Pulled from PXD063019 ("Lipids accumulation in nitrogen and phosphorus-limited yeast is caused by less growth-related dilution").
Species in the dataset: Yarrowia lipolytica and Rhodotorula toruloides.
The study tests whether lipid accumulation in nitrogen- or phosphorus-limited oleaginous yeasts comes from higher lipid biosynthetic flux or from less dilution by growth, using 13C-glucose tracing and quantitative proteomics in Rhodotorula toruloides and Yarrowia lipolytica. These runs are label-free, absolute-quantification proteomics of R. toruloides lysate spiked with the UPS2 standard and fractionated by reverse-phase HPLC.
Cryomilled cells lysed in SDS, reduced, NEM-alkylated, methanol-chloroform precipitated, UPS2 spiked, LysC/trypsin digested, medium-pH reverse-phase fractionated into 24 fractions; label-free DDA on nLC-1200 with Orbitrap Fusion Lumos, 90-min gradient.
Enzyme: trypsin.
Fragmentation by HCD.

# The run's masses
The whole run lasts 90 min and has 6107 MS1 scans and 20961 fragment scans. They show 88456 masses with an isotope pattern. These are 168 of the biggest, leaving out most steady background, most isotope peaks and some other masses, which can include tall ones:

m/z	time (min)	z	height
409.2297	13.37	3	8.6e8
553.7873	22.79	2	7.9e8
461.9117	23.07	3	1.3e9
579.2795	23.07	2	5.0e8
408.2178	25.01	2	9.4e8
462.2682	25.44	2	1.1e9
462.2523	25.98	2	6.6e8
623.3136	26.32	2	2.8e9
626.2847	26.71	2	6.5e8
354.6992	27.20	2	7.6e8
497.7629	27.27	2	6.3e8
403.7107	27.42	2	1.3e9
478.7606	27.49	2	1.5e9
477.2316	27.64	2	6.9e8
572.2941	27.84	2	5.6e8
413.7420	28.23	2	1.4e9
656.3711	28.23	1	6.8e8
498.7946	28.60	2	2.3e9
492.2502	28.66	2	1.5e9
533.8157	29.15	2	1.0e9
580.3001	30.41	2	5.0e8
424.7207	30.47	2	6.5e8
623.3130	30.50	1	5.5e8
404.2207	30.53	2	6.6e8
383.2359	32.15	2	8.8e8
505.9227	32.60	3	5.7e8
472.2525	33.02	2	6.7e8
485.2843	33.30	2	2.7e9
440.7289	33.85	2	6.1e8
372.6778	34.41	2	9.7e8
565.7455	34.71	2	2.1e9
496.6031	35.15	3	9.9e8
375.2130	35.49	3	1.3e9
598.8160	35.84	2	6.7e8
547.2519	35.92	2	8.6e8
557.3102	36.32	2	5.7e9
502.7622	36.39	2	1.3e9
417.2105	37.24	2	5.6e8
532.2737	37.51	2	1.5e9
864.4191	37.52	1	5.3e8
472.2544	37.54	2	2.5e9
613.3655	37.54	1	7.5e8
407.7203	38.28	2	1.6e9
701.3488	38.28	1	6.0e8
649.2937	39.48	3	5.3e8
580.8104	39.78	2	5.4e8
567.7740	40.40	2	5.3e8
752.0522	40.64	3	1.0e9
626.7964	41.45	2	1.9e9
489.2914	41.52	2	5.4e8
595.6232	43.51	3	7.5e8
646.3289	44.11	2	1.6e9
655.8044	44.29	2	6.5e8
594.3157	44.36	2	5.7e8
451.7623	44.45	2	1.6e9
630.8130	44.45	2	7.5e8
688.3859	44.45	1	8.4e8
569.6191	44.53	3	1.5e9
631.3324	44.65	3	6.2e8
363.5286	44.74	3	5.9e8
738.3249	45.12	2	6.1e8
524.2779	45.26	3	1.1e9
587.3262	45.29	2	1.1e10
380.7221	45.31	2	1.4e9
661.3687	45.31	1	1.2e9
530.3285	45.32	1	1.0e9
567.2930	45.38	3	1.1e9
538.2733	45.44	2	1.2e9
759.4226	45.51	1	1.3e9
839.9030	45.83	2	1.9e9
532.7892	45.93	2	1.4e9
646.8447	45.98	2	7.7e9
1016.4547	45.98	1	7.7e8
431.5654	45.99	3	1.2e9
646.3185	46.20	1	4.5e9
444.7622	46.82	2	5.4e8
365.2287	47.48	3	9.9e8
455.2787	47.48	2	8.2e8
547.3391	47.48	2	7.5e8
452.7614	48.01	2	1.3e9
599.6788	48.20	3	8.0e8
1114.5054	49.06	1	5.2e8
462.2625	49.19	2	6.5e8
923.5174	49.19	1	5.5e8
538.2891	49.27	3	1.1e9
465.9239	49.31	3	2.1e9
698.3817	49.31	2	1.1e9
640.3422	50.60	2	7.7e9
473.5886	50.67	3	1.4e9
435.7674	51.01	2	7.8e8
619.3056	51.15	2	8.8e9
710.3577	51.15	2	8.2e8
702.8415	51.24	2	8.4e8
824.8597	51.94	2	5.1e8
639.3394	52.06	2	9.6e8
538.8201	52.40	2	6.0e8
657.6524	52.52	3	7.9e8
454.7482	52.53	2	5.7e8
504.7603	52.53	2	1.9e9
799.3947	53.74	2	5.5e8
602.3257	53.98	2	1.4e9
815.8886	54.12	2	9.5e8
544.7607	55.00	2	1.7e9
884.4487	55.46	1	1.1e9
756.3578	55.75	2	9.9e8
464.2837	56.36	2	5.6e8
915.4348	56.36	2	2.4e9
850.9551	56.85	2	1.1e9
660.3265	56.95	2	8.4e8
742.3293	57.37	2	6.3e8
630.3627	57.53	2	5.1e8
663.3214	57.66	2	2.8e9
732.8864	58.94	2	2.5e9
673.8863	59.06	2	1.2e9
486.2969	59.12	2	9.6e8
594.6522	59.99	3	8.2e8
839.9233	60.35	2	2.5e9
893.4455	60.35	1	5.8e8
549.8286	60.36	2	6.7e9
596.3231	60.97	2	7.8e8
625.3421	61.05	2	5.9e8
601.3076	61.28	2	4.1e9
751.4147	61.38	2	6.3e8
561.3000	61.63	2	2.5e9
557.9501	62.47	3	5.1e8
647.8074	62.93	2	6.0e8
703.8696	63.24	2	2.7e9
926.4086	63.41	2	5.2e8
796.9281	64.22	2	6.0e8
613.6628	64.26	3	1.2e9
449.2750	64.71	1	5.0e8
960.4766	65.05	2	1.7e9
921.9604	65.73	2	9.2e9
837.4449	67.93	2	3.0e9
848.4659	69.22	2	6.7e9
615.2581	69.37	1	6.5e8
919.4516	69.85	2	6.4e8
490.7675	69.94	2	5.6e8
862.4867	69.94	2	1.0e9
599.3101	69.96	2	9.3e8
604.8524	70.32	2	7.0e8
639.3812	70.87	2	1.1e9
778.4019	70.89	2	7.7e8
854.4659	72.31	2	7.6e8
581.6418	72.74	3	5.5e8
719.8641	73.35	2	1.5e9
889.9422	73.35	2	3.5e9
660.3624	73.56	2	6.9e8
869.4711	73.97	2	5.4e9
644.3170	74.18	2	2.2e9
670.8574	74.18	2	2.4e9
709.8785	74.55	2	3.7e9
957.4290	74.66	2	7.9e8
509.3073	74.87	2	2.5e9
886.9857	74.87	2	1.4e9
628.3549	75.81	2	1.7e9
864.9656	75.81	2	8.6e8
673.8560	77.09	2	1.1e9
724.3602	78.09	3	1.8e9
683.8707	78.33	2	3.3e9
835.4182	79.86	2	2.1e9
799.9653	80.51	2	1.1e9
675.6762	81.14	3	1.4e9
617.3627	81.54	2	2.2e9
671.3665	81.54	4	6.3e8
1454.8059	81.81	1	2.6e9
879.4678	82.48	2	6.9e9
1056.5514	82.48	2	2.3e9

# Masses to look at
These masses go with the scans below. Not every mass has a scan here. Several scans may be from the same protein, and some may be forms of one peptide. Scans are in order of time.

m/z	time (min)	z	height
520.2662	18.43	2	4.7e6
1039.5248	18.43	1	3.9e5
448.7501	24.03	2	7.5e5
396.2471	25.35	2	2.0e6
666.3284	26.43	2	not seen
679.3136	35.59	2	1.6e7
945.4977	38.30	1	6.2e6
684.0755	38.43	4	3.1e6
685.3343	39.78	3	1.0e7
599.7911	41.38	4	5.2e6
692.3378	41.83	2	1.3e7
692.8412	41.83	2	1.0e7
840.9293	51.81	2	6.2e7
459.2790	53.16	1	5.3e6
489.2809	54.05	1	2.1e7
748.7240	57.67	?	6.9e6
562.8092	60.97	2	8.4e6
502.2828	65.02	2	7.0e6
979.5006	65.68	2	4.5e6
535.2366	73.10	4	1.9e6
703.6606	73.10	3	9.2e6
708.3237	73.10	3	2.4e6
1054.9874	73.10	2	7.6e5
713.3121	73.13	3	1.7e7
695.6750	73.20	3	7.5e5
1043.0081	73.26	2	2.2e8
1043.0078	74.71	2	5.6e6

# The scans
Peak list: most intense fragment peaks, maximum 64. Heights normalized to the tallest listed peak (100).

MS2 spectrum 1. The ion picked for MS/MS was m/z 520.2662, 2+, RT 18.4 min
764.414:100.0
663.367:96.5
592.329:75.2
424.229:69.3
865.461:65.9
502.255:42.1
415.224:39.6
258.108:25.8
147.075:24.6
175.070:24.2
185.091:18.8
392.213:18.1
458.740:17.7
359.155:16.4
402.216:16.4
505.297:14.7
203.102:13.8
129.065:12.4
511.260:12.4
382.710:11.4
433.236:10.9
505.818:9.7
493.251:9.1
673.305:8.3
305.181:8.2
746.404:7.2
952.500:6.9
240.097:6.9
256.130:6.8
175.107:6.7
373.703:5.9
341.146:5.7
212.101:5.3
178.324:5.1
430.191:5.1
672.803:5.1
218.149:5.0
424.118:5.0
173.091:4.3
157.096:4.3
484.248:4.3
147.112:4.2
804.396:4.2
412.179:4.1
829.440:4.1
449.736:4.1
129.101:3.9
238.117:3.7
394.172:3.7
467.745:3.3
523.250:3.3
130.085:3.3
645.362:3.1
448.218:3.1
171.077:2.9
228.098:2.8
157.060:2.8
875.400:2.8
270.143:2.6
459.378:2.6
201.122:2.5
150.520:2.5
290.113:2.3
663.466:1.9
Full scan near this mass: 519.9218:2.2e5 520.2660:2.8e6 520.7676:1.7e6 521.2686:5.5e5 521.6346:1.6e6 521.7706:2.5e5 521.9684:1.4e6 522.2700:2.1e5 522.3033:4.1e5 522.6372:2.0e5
Best candidate: SSTTASLSSAK - 99%
Interpreted peaks: y1-H2O = 129.101, y1-NH3 = 130.085, a2 = 147.075, y1 = 147.112, b2-H2O = 157.060, internal TA = 173.091, b2 = 175.070, internal TT-CO = 175.107, internal TT-H2O = 185.091, y2-NH3 = 201.122, internal TT = 203.102, y2 = 218.149, b3-H2O = 258.108, y3 = 305.181, b4-H2O = 359.155, y8-H2O 2+ = 373.703, y8 2+ = 382.710, y4 = 392.213, y9-H2O 2+ = 424.229, b5-H2O = 430.191, y9 2+ = 433.236, y10-H2O 2+ = 467.745, y5 = 505.297, precursor-H2O 2+ = 511.260, y6 = 592.329, y7-H2O = 645.362, y7 = 663.367, y8-H2O = 746.404, y8 = 764.414, y9 = 865.461, y10 = 952.500

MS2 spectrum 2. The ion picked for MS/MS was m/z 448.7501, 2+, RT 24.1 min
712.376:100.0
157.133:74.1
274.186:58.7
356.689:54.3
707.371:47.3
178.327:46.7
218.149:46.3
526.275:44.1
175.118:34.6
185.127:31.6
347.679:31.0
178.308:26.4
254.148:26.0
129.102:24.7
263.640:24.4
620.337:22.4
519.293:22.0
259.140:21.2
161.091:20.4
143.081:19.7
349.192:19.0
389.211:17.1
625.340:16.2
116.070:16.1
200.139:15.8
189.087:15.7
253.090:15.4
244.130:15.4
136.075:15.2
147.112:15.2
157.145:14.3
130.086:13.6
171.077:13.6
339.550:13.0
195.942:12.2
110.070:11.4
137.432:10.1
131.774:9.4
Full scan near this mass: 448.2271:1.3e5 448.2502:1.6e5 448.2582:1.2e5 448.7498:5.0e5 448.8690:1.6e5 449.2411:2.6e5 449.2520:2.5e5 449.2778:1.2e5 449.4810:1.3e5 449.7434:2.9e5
Best candidate: ALSVHDVR - 99%
Interpreted peaks: imm(H) = 110.070, a2 = 157.133, y1 = 175.118, b2 = 185.127, internal HD = 253.090, b3-H2O = 254.148, y4 2+ = 263.640, y2 = 274.186, y6 2+ = 356.689, y3 = 389.211, y4 = 526.275, y5 = 625.340, y6 = 712.376

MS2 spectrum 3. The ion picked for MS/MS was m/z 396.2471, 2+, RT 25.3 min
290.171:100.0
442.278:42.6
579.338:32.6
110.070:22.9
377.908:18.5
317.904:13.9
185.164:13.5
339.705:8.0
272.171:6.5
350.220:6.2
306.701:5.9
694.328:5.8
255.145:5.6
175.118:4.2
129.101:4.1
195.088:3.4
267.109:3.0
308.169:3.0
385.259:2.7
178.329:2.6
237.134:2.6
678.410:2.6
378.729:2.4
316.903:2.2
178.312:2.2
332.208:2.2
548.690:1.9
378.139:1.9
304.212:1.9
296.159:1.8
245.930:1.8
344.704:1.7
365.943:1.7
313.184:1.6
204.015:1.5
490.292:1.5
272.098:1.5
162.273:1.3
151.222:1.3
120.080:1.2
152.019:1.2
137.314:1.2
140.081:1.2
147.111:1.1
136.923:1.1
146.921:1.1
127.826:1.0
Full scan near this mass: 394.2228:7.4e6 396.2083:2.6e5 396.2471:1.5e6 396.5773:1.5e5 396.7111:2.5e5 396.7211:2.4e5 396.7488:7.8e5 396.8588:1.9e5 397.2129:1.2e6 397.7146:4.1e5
Best candidate: LVHGLPR - 99%
Interpreted peaks: imm(H) = 110.070, y1 = 175.118, a2 = 185.164, internal HG = 195.088, internal VH = 237.134, y2-NH3 = 255.145, y2 = 272.171, y5 2+ = 290.171, b3-H2O = 332.208, y6 2+ = 339.705, b3 = 350.220, y3 = 385.259, y4 = 442.278, y5 = 579.338, y6 = 678.410

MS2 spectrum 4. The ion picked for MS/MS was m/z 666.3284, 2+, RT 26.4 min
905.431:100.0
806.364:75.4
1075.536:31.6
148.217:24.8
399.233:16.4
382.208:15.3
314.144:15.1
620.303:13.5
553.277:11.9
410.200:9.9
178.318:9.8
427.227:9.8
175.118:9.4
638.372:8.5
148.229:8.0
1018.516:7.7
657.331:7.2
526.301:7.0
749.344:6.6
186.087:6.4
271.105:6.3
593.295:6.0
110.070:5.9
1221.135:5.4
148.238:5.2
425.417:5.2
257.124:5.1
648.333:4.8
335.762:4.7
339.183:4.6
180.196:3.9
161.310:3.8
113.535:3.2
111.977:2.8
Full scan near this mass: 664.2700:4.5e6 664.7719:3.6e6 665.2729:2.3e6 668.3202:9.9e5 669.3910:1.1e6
Best candidate: AGQGIVGETQTDR - 99%
Interpreted peaks: y1 = 175.118, internal GQ = 186.087, b3 = 257.124, b4 = 314.144, a5 = 399.233, b5-NH3 = 410.200, b5 = 427.227, b6 = 526.301, y11-H2O 2+ = 593.295, y5 = 620.303, precursor-H2O 2+ = 657.331, y6 = 749.344, y7 = 806.364, y8 = 905.431, y9 = 1018.516, y10 = 1075.536

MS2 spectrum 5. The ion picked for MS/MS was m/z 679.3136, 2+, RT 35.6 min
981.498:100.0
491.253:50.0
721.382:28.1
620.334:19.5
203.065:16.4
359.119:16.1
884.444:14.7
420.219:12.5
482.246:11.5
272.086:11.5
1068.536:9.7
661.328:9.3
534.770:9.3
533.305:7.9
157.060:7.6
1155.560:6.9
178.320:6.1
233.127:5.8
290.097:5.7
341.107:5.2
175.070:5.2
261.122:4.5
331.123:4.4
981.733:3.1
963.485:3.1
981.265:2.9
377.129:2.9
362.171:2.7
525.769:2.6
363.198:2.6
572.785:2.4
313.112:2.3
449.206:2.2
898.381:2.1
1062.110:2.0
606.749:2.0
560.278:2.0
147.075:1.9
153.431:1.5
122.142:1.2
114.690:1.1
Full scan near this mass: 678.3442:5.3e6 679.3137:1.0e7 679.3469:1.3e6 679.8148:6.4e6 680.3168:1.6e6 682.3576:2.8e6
Best candidate: SDSSPYTSLGSTR - 99%
Interpreted peaks: a2 = 175.070, b2 = 203.065, internal PY-CO = 233.127, internal PY = 261.122, b3-H2O = 272.086, b3 = 290.097, b4-H2O = 359.119, internal PYT = 362.171, y3 = 363.198, b4 = 377.129, y4 = 420.219, y9-H2O 2+ = 482.246, y9 2+ = 491.253, y5 = 533.305, y10 2+ = 534.770, y6 = 620.334, y7 = 721.382, y8 = 884.444, y9-H2O = 963.485, y9 = 981.498, y10 = 1068.536, y11 = 1155.560

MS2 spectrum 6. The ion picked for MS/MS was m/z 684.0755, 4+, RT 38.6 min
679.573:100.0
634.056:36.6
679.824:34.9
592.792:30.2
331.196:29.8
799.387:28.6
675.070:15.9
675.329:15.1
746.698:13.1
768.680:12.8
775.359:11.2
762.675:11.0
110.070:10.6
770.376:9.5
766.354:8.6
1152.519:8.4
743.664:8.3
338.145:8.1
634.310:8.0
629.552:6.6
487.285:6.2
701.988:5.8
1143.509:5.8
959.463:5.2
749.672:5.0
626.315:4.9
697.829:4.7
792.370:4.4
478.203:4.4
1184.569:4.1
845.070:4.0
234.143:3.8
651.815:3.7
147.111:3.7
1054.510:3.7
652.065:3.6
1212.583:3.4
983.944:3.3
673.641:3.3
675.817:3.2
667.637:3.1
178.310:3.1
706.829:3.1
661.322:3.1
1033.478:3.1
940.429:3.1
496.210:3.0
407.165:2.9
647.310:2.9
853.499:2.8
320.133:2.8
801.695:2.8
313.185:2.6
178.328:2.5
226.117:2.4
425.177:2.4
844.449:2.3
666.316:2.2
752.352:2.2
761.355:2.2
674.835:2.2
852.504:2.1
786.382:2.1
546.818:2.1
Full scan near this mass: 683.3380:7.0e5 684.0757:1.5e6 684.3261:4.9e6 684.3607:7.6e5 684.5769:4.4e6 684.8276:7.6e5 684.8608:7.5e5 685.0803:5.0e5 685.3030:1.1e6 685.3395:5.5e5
Best candidate: EAHSAPSSRPGSTFHPQDELDGVPSK - 99%
Interpreted peaks: imm(H) = 110.070, y1 = 147.111, internal PQ = 226.117, y2 = 234.143, y3-H2O = 313.185, b3-H2O = 320.133, y3 = 331.196, b3 = 338.145, b4-H2O = 407.165, b4 = 425.177, b5-H2O = 478.203, y5 = 487.285, b5 = 496.210, y11 2+ = 592.792, y24 4+ = 634.056, y24 4+ isotope = 634.310, y25 4+ = 651.815, y25 4+ isotope = 652.065, y12 2+ = 661.322, b19 3+ = 673.641, precursor-H2O 4+ = 679.573, precursor-NH3 4+ = 679.824, b14-H2O 2+ = 697.829, b14 2+ = 706.829, y21 3+ = 746.698, b21 3+ = 749.672, b15-H2O 2+ = 766.354, b22 3+ = 768.680, y22 3+ = 770.376, b15 2+ = 775.359, y23 3+ = 799.387, b23 3+ = 801.695, y8 = 844.449, y24 3+ = 845.070, y9 = 959.463, b22-H2O 2+ = 1143.509, b22 2+ = 1152.519, y11 = 1184.569

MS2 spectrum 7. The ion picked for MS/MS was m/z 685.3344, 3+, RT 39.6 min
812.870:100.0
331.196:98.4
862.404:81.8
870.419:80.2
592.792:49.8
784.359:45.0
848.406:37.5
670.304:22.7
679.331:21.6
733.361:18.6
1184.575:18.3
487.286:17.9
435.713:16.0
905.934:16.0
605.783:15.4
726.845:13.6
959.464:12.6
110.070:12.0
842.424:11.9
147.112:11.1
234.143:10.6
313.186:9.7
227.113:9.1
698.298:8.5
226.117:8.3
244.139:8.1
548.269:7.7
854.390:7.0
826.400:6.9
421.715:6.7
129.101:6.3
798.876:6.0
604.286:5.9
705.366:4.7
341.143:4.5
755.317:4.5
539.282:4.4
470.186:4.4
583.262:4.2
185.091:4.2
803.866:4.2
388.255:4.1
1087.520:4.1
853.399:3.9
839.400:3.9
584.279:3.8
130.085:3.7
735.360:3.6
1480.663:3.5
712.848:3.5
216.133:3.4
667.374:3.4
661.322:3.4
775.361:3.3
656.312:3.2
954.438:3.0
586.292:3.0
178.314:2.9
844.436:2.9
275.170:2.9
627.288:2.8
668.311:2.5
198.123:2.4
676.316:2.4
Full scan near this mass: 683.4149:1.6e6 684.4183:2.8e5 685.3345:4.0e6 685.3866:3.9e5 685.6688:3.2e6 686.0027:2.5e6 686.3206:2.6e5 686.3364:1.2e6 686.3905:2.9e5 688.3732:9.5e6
Compared with scan 6, this peptide measures about 679.29 Da lighter. Recurring here: scan 6's y2, y3, y5, y8, y9, y11, y11 2+ and y12 2+. Moved by the same mass, divided by the ion's charge: scan 6's b15 2+ to 435.713 (b8 2+ here), b22 2+ to 812.870 (b15 2+ here).
Best candidate: SRPGSTFHPQDELDGVPSK - 99%
Interpreted peaks: imm(H) = 110.070, y1-H2O = 129.101, y1-NH3 = 130.085, y1 = 147.112, internal PS = 185.091, internal PQ-CO = 198.123, y2-H2O = 216.133, internal PQ = 226.117, b2-NH3 = 227.113, y2 = 234.143, b2 = 244.139, y3-H2O = 313.186, y3 = 331.196, internal PQD = 341.143, b8 2+ = 435.713, internal PQDE = 470.186, y5 = 487.286, b10 2+ = 548.269, y11-NH3 2+ = 584.279, b6 = 586.292, y11 2+ = 592.792, y17 3+ = 604.286, b11 2+ = 605.783, internal PGSTFH = 627.288, y12 2+ = 661.322, b12 2+ = 670.304, precursor-H2O 3+ = 679.331, internal PQDELD = 698.298, a7 = 705.366, b13 2+ = 726.845, b7 = 733.361, b14-H2O 2+ = 775.361, b14 2+ = 784.359, b15-H2O 2+ = 803.866, b15 2+ = 812.870, a8 = 842.424, y8 = 844.436, y16-H2O 2+ = 848.406, b8-NH3 = 853.399, b16 2+ = 862.404, b8 = 870.419, y17 2+ = 905.934, b18 2+ = 954.438, y9 = 959.464, y10 = 1087.520, y11 = 1184.575

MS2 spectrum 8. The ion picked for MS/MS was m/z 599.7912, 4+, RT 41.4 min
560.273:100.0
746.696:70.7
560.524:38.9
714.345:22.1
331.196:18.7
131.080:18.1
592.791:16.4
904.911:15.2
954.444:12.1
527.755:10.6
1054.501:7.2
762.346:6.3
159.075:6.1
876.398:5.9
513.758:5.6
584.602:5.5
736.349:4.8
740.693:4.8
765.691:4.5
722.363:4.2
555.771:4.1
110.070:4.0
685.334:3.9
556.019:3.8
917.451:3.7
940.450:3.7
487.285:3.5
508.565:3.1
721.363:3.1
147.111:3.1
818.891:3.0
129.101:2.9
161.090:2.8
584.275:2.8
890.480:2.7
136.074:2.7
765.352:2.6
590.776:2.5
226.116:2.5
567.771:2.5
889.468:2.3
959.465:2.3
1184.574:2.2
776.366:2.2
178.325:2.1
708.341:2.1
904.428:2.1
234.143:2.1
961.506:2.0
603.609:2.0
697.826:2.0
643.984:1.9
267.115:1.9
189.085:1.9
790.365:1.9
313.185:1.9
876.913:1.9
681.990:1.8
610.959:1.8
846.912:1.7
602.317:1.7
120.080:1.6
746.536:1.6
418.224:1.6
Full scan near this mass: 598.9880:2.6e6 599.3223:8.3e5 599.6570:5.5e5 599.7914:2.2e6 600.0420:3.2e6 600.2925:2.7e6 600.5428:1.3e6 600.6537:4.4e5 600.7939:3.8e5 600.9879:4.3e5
Relative to scan 6, this peptide measures about 337.14 Da lighter. Recurring here: that scan's y1, y2, y3, y5, y9, y11, y11 2+ and y21 3+. Moved by the same mass: that scan's b5 to 159.075 (b2 here).
Best candidate: SAPSSRPGSTFHPQDELDGVPSK - 90%
Interpreted peaks: imm(H) = 110.070, imm(F) = 120.080, y1-H2O = 129.101, a2 = 131.080, y1 = 147.111, b2 = 159.075, y2 = 234.143, y3-H2O = 313.185, y3 = 331.196, y5 = 487.285, y21 4+ = 560.273, y21 4+ isotope = 560.524, y11-NH3 2+ = 584.275, y11 2+ = 592.791, y6 = 602.317, y19 3+ = 685.334, y20 3+ = 714.345, b8-H2O = 722.363, y21 3+ = 746.696, y14-H2O 2+ = 776.366, y9 = 959.465, y11 = 1184.574

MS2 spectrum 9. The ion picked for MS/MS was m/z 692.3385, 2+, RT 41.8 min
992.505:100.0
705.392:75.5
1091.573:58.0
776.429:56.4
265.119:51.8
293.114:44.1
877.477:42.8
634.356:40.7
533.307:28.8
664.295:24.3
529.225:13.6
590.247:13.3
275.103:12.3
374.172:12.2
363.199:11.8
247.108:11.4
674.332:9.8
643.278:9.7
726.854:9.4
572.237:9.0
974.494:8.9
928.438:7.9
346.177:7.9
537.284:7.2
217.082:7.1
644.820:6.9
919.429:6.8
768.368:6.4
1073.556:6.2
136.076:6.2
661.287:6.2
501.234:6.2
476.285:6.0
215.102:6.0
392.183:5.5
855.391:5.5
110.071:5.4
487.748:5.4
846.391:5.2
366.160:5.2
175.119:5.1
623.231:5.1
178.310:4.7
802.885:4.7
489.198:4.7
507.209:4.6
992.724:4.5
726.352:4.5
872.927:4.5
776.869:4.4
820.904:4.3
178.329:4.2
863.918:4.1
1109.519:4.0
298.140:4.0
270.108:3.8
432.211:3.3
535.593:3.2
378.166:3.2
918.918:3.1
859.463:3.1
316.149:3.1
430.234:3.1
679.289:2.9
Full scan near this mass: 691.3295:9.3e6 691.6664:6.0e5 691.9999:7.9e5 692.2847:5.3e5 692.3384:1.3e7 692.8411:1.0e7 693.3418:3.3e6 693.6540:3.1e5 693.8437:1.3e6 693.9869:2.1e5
Best candidate: EYVDTAATGLSTR - 99%
Interpreted peaks: imm(Y) = 136.076, y1 = 175.119, internal VD = 215.102, internal DT = 217.082, a2 = 265.119, b2-H2O = 275.103, b2 = 293.114, internal VDT-H2O = 298.140, internal VDT = 316.149, y3-NH3 = 346.177, y3 = 363.199, b3-H2O = 374.172, internal YVD = 378.166, b3 = 392.183, y9-H2O 2+ = 430.234, y4 = 476.285, y10-H2O 2+ = 487.748, b4-H2O = 489.198, b4 = 507.209, y5 = 533.307, y11-H2O 2+ = 537.284, b5-H2O = 590.247, y6 = 634.356, b6-H2O = 661.287, b6 = 679.289, y7 = 705.392, y8 = 776.429, y9-H2O = 859.463, y9 = 877.477, y10-H2O = 974.494, y10 = 992.505, y11-H2O = 1073.556, y11 = 1091.573

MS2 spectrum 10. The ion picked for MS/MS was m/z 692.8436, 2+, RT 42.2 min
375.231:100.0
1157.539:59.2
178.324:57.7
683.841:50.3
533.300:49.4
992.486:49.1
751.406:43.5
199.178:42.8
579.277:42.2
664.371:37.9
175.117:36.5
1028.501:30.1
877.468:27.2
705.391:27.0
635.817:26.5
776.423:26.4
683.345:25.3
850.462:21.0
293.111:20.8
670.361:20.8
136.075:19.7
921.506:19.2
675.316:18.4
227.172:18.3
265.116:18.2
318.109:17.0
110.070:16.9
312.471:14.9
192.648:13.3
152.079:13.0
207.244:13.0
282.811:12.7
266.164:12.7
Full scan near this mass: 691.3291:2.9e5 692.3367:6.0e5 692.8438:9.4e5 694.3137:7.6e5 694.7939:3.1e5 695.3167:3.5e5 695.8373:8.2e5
Best candidate: EYVDTAATGLSTR at M+1 - 99%
Interpreted peaks: imm(Y) = 136.075, y1 = 175.117, a2 = 265.116, b2 = 293.111, y5 = 533.300, precursor-H2O 2+ = 683.345, precursor-H2O 2+ isotope = 683.841, y7 = 705.391, y8 = 776.423, y9 = 877.468, y10 = 992.486

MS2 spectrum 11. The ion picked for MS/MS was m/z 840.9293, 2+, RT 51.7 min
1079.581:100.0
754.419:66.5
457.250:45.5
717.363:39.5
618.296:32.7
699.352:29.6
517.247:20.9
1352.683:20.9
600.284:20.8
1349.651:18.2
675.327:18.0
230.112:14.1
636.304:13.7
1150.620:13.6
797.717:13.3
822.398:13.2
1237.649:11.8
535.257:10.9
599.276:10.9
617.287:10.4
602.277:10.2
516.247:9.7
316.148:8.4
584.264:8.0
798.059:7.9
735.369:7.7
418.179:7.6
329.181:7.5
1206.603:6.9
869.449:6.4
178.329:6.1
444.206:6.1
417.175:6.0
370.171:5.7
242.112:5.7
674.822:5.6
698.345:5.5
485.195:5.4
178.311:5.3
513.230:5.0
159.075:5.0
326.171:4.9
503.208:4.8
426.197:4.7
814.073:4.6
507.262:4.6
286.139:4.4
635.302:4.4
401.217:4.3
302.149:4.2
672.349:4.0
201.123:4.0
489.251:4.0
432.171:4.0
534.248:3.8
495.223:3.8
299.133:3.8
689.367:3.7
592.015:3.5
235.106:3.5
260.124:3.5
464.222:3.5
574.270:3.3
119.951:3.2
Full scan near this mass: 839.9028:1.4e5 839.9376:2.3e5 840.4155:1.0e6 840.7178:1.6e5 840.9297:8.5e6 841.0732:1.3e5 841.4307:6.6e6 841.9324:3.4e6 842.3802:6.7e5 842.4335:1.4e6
Best candidate: SAAVDSAPLDPSIPANR - 99%
Interpreted peaks: b2 = 159.075, internal SI = 201.123, b3 = 230.112, internal AVD = 286.139, internal PLD = 326.171, b4 = 329.181, b5-H2O = 426.197, b5 = 444.206, y4 = 457.250, b6-H2O = 513.230, b7-H2O = 584.264, b7 = 602.277, y14-H2O 2+ = 717.363, y7 = 754.419, y8 = 869.449, y10 = 1079.581, y11 = 1150.620, b13-H2O = 1206.603, y12 = 1237.649, y13 = 1352.683

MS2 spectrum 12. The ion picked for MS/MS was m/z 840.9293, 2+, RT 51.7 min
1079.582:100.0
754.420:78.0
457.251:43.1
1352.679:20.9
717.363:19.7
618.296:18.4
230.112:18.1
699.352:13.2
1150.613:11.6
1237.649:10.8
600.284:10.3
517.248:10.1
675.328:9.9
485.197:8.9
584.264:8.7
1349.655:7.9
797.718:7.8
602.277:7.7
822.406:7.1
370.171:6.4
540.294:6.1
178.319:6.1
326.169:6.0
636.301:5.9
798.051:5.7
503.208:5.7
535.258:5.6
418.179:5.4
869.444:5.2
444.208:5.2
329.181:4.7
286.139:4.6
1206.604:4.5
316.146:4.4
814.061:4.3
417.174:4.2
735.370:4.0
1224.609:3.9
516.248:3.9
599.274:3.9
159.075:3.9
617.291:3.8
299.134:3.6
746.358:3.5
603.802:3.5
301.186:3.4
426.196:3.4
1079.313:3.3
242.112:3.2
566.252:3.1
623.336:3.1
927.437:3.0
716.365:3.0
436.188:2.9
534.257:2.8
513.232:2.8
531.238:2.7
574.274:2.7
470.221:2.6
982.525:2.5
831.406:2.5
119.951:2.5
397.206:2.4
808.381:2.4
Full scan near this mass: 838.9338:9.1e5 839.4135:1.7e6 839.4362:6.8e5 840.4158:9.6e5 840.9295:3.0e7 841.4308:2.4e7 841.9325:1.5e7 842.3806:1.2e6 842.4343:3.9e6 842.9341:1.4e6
Same precursor as scan 11 and at about the same time. The peaks in common include that scan's b7, y4, y7, y8, y10, y11, y12 and y13.
Best candidate: SAAVDSAPLDPSIPANR - 99%
Interpreted peaks: b2 = 159.075, b3 = 230.112, internal AVD = 286.139, a4 = 301.186, internal PLD = 326.169, b4 = 329.181, internal APLD = 397.206, b5-H2O = 426.196, b5 = 444.208, y4 = 457.251, b6-H2O = 513.232, b6 = 531.238, y10 2+ = 540.294, b7-H2O = 584.264, b7 = 602.277, internal PLDPSI = 623.336, y14-H2O 2+ = 717.363, y7 = 754.420, y8 = 869.444, b10 = 927.437, y9 = 982.525, y10 = 1079.582, y11 = 1150.613, b13-H2O = 1206.604, b13 = 1224.609, y12 = 1237.649, y13 = 1352.679

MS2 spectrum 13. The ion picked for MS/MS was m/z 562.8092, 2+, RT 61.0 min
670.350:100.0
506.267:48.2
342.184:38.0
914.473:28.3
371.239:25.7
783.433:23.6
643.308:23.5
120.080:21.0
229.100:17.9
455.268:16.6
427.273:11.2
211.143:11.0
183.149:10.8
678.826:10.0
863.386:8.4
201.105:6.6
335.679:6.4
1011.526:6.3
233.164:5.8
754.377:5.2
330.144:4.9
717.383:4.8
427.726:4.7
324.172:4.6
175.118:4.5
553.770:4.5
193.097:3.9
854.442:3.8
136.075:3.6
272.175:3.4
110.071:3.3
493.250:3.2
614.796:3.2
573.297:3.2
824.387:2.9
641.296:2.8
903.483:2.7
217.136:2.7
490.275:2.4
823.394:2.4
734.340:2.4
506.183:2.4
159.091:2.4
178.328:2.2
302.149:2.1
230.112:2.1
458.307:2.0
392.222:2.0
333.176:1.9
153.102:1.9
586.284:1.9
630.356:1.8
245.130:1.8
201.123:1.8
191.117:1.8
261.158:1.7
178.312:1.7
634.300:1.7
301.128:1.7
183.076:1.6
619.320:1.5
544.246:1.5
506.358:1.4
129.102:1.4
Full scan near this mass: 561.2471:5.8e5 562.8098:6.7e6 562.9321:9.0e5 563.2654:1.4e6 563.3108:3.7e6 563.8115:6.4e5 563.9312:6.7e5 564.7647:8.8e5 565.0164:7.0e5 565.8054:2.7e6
Best candidate: LPMLPSDPVR - 99%
Interpreted peaks: y1 = 175.118, a2 = 183.149, internal PM-CO = 201.105, b2 = 211.143, internal ML-CO = 217.136, internal PM = 229.100, internal ML = 245.130, b3-H2O = 324.172, y6 2+ = 335.679, b3 = 342.184, y3 = 371.239, y7 2+ = 392.222, a4 = 427.273, b4 = 455.268, y9 2+ = 506.267, y5 = 573.297, internal PMLPSD = 641.296, y6 = 670.350, b7 = 754.377, y7 = 783.433, y8 = 914.473, y9 = 1011.526

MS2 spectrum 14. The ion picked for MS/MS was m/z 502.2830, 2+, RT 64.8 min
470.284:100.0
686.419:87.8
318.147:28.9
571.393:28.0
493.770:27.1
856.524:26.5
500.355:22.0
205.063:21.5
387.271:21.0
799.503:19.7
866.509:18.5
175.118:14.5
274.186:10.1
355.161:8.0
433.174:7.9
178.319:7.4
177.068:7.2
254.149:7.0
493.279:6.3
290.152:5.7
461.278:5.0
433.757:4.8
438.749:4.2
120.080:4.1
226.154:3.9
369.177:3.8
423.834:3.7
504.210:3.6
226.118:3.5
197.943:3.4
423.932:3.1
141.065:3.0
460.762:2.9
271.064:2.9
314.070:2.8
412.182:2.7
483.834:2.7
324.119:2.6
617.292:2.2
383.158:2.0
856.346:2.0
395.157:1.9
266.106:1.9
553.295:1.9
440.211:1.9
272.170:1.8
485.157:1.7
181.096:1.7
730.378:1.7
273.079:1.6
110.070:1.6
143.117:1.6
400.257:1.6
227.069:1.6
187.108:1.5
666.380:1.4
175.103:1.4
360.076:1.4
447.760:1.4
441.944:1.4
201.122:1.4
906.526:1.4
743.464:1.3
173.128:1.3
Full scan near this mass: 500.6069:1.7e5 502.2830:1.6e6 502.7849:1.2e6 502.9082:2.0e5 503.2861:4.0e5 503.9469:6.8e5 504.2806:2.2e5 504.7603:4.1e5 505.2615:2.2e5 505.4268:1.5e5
Best candidate: M[Oxidation]GLDALLVR - 99%
Interpreted peaks: b2-CH4SO = 141.065, y1 = 175.118, a2 = 177.068, b2 = 205.063, b3-CH4SO = 254.149, y2 = 274.186, a3 = 290.152, b3 = 318.147, b4-CH4SO = 369.177, y3 = 387.271, y7 2+ = 400.257, b4 = 433.174, b5-CH4SO = 440.211, precursor-CH4SO 2+ = 470.284, precursor-H2O 2+ = 493.279, precursor-NH3 2+ = 493.770, y4 = 500.355, b5 = 504.210, b6-CH4SO = 553.295, y5 = 571.393, b6 = 617.292, b7-CH4SO = 666.380, y6 = 686.419, b7 = 730.378, y7 = 799.503, y8 = 856.524

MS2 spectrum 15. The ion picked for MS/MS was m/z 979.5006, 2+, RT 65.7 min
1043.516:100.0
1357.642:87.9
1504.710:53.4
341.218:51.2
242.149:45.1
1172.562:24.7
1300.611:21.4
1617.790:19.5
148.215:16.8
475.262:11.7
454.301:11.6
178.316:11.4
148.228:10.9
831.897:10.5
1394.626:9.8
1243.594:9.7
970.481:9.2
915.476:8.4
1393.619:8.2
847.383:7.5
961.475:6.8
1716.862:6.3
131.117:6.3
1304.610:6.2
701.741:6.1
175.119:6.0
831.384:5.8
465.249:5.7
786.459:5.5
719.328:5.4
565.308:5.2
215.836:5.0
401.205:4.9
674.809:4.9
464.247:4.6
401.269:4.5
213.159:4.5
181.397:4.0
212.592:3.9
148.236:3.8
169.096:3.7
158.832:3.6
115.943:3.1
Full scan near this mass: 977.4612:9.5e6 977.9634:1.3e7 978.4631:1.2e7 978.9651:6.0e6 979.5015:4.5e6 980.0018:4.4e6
Best candidate: LQVLFGGAEPVQEDAQTR - 99%
Interpreted peaks: y1 = 175.119, internal VL = 213.159, b2 = 242.149, b3 = 341.218, b4 = 454.301, y4 = 475.262, y6 = 719.328, b8 = 786.459, y7 = 847.383, b9 = 915.476, precursor-H2O 2+ = 970.481, y9 = 1043.516, y10 = 1172.562, y11 = 1243.594, y12 = 1300.611, y13 = 1357.642, y14 = 1504.710, y15 = 1617.790, y16 = 1716.862

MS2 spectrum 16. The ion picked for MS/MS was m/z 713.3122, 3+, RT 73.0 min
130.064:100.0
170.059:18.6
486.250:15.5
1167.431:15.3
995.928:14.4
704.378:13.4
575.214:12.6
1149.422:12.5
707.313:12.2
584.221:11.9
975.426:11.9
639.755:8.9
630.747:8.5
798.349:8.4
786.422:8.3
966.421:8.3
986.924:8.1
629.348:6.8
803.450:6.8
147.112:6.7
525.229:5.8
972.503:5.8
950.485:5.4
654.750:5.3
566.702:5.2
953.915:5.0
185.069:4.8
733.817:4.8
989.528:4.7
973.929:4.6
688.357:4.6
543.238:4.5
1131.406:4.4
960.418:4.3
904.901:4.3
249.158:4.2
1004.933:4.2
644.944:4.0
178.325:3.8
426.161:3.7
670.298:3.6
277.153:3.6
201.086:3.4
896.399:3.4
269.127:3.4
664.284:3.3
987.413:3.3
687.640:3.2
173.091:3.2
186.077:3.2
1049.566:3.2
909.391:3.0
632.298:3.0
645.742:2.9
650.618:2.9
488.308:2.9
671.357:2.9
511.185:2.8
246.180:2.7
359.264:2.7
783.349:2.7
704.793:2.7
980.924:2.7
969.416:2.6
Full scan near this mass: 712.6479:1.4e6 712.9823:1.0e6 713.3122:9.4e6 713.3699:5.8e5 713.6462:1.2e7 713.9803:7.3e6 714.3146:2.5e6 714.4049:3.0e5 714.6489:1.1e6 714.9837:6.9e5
Best candidate: EAENVGPAQAEWVSEELVK with an iron(III) ion in place of three protons (+52.911 Da) (unlocalised) - 90%
Interpreted peaks: y1 = 147.112, a2 = 173.091, b2 = 201.086, y2 = 246.180, y3 = 359.264, b4-H2O = 426.161, y4 = 488.308, b5-H2O = 525.229, b5 = 543.238, y18 3+ = 670.298, y6 = 704.378, precursor-H2O 3+ = 707.313, y7-NH3 = 786.422, y14 2+ = 798.349, y7 = 803.450, b9 = 896.399, y16 2+ = 904.901, y17-H2O 2+ = 960.418, y17 2+ = 969.416, y8-NH3 = 972.503, y8 = 989.528, y18-H2O 2+ = 995.928, y18 2+ = 1004.933, b11-H2O = 1131.406

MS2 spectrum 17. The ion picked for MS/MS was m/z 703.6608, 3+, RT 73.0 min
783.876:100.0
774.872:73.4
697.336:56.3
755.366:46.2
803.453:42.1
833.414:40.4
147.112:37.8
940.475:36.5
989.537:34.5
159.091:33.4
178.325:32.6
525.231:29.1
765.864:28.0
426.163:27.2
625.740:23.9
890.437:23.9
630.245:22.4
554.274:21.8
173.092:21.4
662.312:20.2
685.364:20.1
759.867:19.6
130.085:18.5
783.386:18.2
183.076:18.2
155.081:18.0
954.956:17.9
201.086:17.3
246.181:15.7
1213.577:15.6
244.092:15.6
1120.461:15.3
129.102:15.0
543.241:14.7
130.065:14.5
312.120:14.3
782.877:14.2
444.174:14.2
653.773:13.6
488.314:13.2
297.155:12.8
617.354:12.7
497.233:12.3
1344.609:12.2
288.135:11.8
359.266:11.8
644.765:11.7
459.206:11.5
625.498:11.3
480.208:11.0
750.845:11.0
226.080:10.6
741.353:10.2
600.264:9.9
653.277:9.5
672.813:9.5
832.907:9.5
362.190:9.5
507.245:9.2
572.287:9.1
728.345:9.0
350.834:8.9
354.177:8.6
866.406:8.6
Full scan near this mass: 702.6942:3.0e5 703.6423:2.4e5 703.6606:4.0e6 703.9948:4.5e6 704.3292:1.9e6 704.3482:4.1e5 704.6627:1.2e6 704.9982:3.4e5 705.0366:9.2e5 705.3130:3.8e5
Relative to scan 16, this peptide measures about 28.95 Da lighter. Shared peaks include scan 16's b2, b5, y1, y2, y3, y4, y7 and y8. Moved by the same mass, divided by the ion's charge: that scan's y14 2+ to 783.876, y16 2+ to 890.437, y17 2+ to 954.956.
Best candidate: EAENVGPAQAEWVSEELVK with an aluminium ion in place of three protons (+23.958 Da) (unlocalised) - 90%
Interpreted peaks: y1-H2O = 129.102, y1-NH3 = 130.085, y1 = 147.112, internal GP = 155.081, imm(W) = 159.091, a2 = 173.092, b2-H2O = 183.076, b2 = 201.086, internal EN = 244.092, y2 = 246.181, internal PAQ = 297.155, b3-H2O = 312.120, internal GPAQ = 354.177, y3 = 359.266, b4-H2O = 426.163, b4 = 444.174, y4 = 488.314, b5-H2O = 525.231, b5 = 543.241, b6 = 600.264, y5 = 617.354, y11-H2O 2+ = 662.312, y13 2+ = 755.366, y14-H2O 2+ = 774.872, y14 2+ = 783.876, y7 = 803.453, y15 2+ = 833.414, y16 2+ = 890.437, y17 2+ = 954.956, y8 = 989.537, b11 = 1120.461, y10 = 1213.577

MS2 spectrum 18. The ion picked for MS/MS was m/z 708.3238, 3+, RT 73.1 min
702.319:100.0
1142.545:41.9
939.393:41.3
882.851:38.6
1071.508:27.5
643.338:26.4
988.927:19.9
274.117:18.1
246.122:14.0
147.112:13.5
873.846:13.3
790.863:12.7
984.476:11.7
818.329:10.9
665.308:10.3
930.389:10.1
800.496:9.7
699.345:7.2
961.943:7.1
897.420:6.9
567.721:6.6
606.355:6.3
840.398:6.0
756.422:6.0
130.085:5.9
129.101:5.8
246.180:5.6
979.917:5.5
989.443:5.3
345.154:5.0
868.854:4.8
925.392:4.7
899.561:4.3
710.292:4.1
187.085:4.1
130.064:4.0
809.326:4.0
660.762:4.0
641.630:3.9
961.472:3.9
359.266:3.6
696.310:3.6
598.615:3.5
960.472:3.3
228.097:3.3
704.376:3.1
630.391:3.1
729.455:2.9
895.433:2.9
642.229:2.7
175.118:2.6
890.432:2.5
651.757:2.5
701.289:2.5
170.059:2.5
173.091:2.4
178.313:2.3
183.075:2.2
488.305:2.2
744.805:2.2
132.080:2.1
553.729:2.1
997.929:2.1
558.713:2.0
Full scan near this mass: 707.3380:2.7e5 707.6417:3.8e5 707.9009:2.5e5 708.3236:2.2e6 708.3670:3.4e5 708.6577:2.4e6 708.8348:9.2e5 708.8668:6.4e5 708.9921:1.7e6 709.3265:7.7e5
Against scan 17, the neutral mass is about 13.99 Da heavier. The peaks in common include scan 17's y1, y2, y3 and y4. Shifted by that mass, divided by the ion's charge: that scan's y14 2+ to 790.863, y15 2+ to 840.398, y16 2+ to 897.420, y17 2+ to 961.943.
Best candidate: EAENVGPAQAEWVSEELVK, carrying a calcium ion in place of two protons (+37.947 Da) at an undetermined site - 75%
Interpreted peaks: y1-H2O = 129.101, y1-NH3 = 130.085, y1 = 147.112, a2 = 173.091, b2-H2O = 183.075, y2 = 246.180, y3 = 359.266, y4 = 488.305, y16 3+ = 598.615, y17 3+ = 641.630, y18 3+ = 665.308, precursor-H2O 3+ = 702.319, y6 = 704.376, y14 2+ = 790.863, y15 2+ = 840.398, y16 2+ = 897.420, y17 2+ = 961.943

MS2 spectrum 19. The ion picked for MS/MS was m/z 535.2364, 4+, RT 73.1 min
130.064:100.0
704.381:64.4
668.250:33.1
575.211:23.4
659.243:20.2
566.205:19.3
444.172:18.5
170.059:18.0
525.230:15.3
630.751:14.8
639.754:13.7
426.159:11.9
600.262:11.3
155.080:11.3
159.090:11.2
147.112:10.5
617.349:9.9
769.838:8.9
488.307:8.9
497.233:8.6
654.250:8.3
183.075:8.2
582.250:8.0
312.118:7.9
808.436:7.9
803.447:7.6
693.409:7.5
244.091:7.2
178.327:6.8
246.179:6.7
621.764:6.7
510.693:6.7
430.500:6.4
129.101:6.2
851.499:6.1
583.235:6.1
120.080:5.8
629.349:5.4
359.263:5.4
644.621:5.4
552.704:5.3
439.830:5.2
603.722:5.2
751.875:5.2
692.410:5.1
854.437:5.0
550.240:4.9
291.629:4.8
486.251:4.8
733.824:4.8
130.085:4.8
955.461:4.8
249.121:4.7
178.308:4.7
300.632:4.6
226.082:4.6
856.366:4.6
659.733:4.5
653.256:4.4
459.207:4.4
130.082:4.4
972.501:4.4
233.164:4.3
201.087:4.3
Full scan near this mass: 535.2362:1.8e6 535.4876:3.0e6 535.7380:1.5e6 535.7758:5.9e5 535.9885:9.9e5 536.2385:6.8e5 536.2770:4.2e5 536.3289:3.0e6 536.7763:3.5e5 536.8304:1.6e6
Same neutral mass as scan 16, at another charge and at about the same time. Shared peaks include that scan's b2, y1, y2, y3, y4, y6 and y7.
Best candidate: EAENVGPAQAEWVSEELVK with an iron(III) ion in place of three protons (+52.911 Da) (unlocalised) - 90%
Interpreted peaks: y1-H2O = 129.101, y1-NH3 = 130.085, y1 = 147.112, imm(W) = 159.090, b2-H2O = 183.075, b2 = 201.087, y2 = 246.179, b3-H2O = 312.118, y3 = 359.263, b4-H2O = 426.159, b4 = 444.172, internal SEEL = 459.207, y4 = 488.307, b5-H2O = 525.230, b6-H2O = 582.250, b6-NH3 = 583.235, b6 = 600.262, y5 = 617.349, y10 2+ = 621.764, y6 = 704.381, y13 2+ = 769.838, y7 = 803.447, y8-NH3 = 972.501

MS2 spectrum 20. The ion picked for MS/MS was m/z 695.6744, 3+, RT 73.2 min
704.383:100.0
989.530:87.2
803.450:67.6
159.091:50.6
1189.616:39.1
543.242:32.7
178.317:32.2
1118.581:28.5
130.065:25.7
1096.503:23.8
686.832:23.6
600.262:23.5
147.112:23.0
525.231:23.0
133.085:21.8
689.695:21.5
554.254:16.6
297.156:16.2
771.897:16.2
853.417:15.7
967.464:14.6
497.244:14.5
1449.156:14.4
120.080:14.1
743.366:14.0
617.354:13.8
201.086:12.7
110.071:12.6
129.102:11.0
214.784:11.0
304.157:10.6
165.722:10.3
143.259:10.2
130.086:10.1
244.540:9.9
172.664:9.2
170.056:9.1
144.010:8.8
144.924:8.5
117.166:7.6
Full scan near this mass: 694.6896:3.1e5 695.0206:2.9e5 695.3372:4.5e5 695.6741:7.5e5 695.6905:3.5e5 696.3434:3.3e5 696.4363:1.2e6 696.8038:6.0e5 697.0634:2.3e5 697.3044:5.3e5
Against scan 17, the neutral mass is about 23.96 Da lighter. Shared peaks include that scan's b2, b5, b6, y1, y5, y7 and y8. Moved by the same mass, divided by the ion's charge: scan 17's b11 to 1096.503, y10 to 1189.616, y14 2+ to 771.897.
Best candidate: EAENVGPAQAEWVSEELVK - 99%
Interpreted peaks: y1-H2O = 129.102, y1-NH3 = 130.086, y1 = 147.112, imm(W) = 159.091, b2 = 201.086, internal PAQ = 297.156, b5-H2O = 525.231, b5 = 543.242, b6 = 600.262, y5 = 617.354, y6 = 704.383, y14 2+ = 771.897, y7 = 803.450, b10 = 967.464, y8 = 989.530, b11 = 1096.503, y9 = 1118.581, y10 = 1189.616

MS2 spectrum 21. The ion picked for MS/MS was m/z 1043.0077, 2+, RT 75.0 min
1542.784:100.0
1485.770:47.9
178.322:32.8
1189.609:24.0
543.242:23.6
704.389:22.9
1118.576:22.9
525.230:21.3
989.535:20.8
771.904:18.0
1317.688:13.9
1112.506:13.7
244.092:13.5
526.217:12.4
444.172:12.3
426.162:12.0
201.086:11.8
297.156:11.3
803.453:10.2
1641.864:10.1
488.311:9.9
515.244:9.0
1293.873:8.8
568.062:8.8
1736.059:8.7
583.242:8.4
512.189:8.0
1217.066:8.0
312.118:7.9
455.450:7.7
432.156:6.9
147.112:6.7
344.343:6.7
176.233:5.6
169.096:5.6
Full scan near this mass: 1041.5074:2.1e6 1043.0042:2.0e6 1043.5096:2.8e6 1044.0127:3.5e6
Same neutral mass as scan 20, at another charge, but 2 min later. Recurring here: scan 20's b5, y1, y6, y7, y8, y9, y10 and y14 2+.
Best candidate: EAENVGPAQAEWVSEELVK - 99%
Interpreted peaks: y1 = 147.112, internal PA = 169.096, b2 = 201.086, internal EN = 244.092, internal PAQ = 297.156, b3-H2O = 312.118, b4-H2O = 426.162, b4 = 444.172, y4 = 488.311, a5 = 515.244, b5-H2O = 525.230, b5-NH3 = 526.217, b5 = 543.242, b6-NH3 = 583.242, y6 = 704.389, y14 2+ = 771.904, y7 = 803.453, y8 = 989.535, y9 = 1118.576, y10 = 1189.609, y11 = 1317.688, y13 = 1485.770, y14 = 1542.784, y15 = 1641.864

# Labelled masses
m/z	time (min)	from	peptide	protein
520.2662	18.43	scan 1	SSTTASLSSAK	25S rRNA adenine-N(1) methyltransferase (A0A0K3C9M4)
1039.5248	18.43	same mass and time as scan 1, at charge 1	SSTTASLSSAK	25S rRNA adenine-N(1) methyltransferase (A0A0K3C9M4)
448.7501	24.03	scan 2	ALSVHDVR	Golgi-body localization protein domain-domain containing protein (A0A0K3CTQ6)
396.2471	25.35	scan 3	LVHGLPR	Golgi-body localization protein domain-domain containing protein (A0A0K3CTQ6)
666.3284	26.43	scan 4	AGQGIVGETQTDR	Golgi-body localization protein domain-domain containing protein (A0A0K3CTQ6)
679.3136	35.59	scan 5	SDSSPYTSLGSTR	Golgi-body localization protein domain-domain containing protein (A0A0K3CTQ6)
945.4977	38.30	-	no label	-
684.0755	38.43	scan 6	EAHSAPSSRPGSTFHPQDELDGVPSK	BY PROTMAP: gi|472581777|gb|EMS19492.1| MFS transporter, sugar:H+ symporter [Rhodosporidium toruloides NP11] gi|647402513|emb|CDR48746.1| RHTO0S20e00496g1_1 [Rhodosporidium toruloides] (A0A0K3CUF1)
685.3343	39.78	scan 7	SRPGSTFHPQDELDGVPSK	BY PROTMAP: gi|472581777|gb|EMS19492.1| MFS transporter, sugar:H+ symporter [Rhodosporidium toruloides NP11] gi|647402513|emb|CDR48746.1| RHTO0S20e00496g1_1 [Rhodosporidium toruloides] (A0A0K3CUF1)
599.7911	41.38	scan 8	SAPSSRPGSTFHPQDELDGVPSK	BY PROTMAP: gi|472581777|gb|EMS19492.1| MFS transporter, sugar:H+ symporter [Rhodosporidium toruloides NP11] gi|647402513|emb|CDR48746.1| RHTO0S20e00496g1_1 [Rhodosporidium toruloides] (A0A0K3CUF1)
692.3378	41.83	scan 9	EYVDTAATGLSTR	Golgi-body localization protein domain-domain containing protein (A0A0K3CTQ6)
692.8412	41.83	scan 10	EYVDTAATGLSTR at M+1	Golgi-body localization protein domain-domain containing protein (A0A0K3CTQ6)
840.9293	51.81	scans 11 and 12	SAAVDSAPLDPSIPANR	25S rRNA adenine-N(1) methyltransferase (A0A0K3C9M4)
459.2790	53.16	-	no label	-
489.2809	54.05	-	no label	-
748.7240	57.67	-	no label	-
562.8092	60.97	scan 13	LPMLPSDPVR	Golgi-body localization protein domain-domain containing protein (A0A0K3CTQ6)
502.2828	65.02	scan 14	M[Oxidation]GLDALLVR	Probable electron transfer flavoprotein subunit alpha (A0A061BB11)
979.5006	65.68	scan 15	LQVLFGGAEPVQEDAQTR	Golgi-body localization protein domain-domain containing protein (A0A0K3CTQ6)
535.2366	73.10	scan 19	EAENVGPAQAEWVSEELVK + an iron(III) ion in place of three protons (+52.911 Da) (site open)	Probable electron transfer flavoprotein subunit alpha (A0A061BB11)
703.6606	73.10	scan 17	EAENVGPAQAEWVSEELVK with an aluminium ion in place of three protons (+23.958 Da); the site is not settled	Probable electron transfer flavoprotein subunit alpha (A0A061BB11)
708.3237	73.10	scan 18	EAENVGPAQAEWVSEELVK plus a calcium ion in place of two protons (+37.947 Da), site not determined (uncertain)	Probable electron transfer flavoprotein subunit alpha (A0A061BB11), if the peptide is right
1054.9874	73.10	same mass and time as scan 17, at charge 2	EAENVGPAQAEWVSEELVK with an aluminium ion in place of three protons (+23.958 Da); the site is not settled	Probable electron transfer flavoprotein subunit alpha (A0A061BB11)
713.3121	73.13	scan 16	EAENVGPAQAEWVSEELVK plus an iron(III) ion in place of three protons (+52.911 Da), site not determined	Probable electron transfer flavoprotein subunit alpha (A0A061BB11)
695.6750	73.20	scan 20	EAENVGPAQAEWVSEELVK	Probable electron transfer flavoprotein subunit alpha (A0A061BB11)
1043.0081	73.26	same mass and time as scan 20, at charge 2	EAENVGPAQAEWVSEELVK	Probable electron transfer flavoprotein subunit alpha (A0A061BB11)
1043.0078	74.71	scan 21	EAENVGPAQAEWVSEELVK	Probable electron transfer flavoprotein subunit alpha (A0A061BB11)

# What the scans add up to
- Scans 1, 11 and 12: 2 peptides of 25S rRNA adenine-N(1) methyltransferase (FGENESH: predicted gene_2.265, A0A0K3C9M4). These scans cover residues 34-61 of its 361 residues.
- Scans 2, 3, 4, 5, 9, 10, 13 and 15: 7 peptides of Golgi-body localization protein domain-domain containing protein (FGENESH: predicted gene_14.17, A0A0K3CTQ6). These scans cover residues 79-91, 262-279, 415-422, 586-592, 816-825, 1748-1760 and 3190-3202 of its 3253 residues.
- Scans 6, 7 and 8: 3 peptides of BY PROTMAP: gi|472581777|gb|EMS19492.1| MFS transporter, sugar:H+ symporter [Rhodosporidium toruloides NP11] gi|647402513|emb|CDR48746.1| RHTO0S20e00496g1_1 [Rhodosporidium toruloides] (FGENESH: predicted gene_15.18, A0A0K3CUF1). These scans cover residues 31-56 of its 578 residues.
- Scans 14, 16, 17, 19, 20 and 21: 2 peptides of Probable electron transfer flavoprotein subunit alpha (RHTO0S_09e00166g, A0A061BB11). These scans cover residues 79-87 and 197-215 of its 345 residues. Scan 18 may belong here too.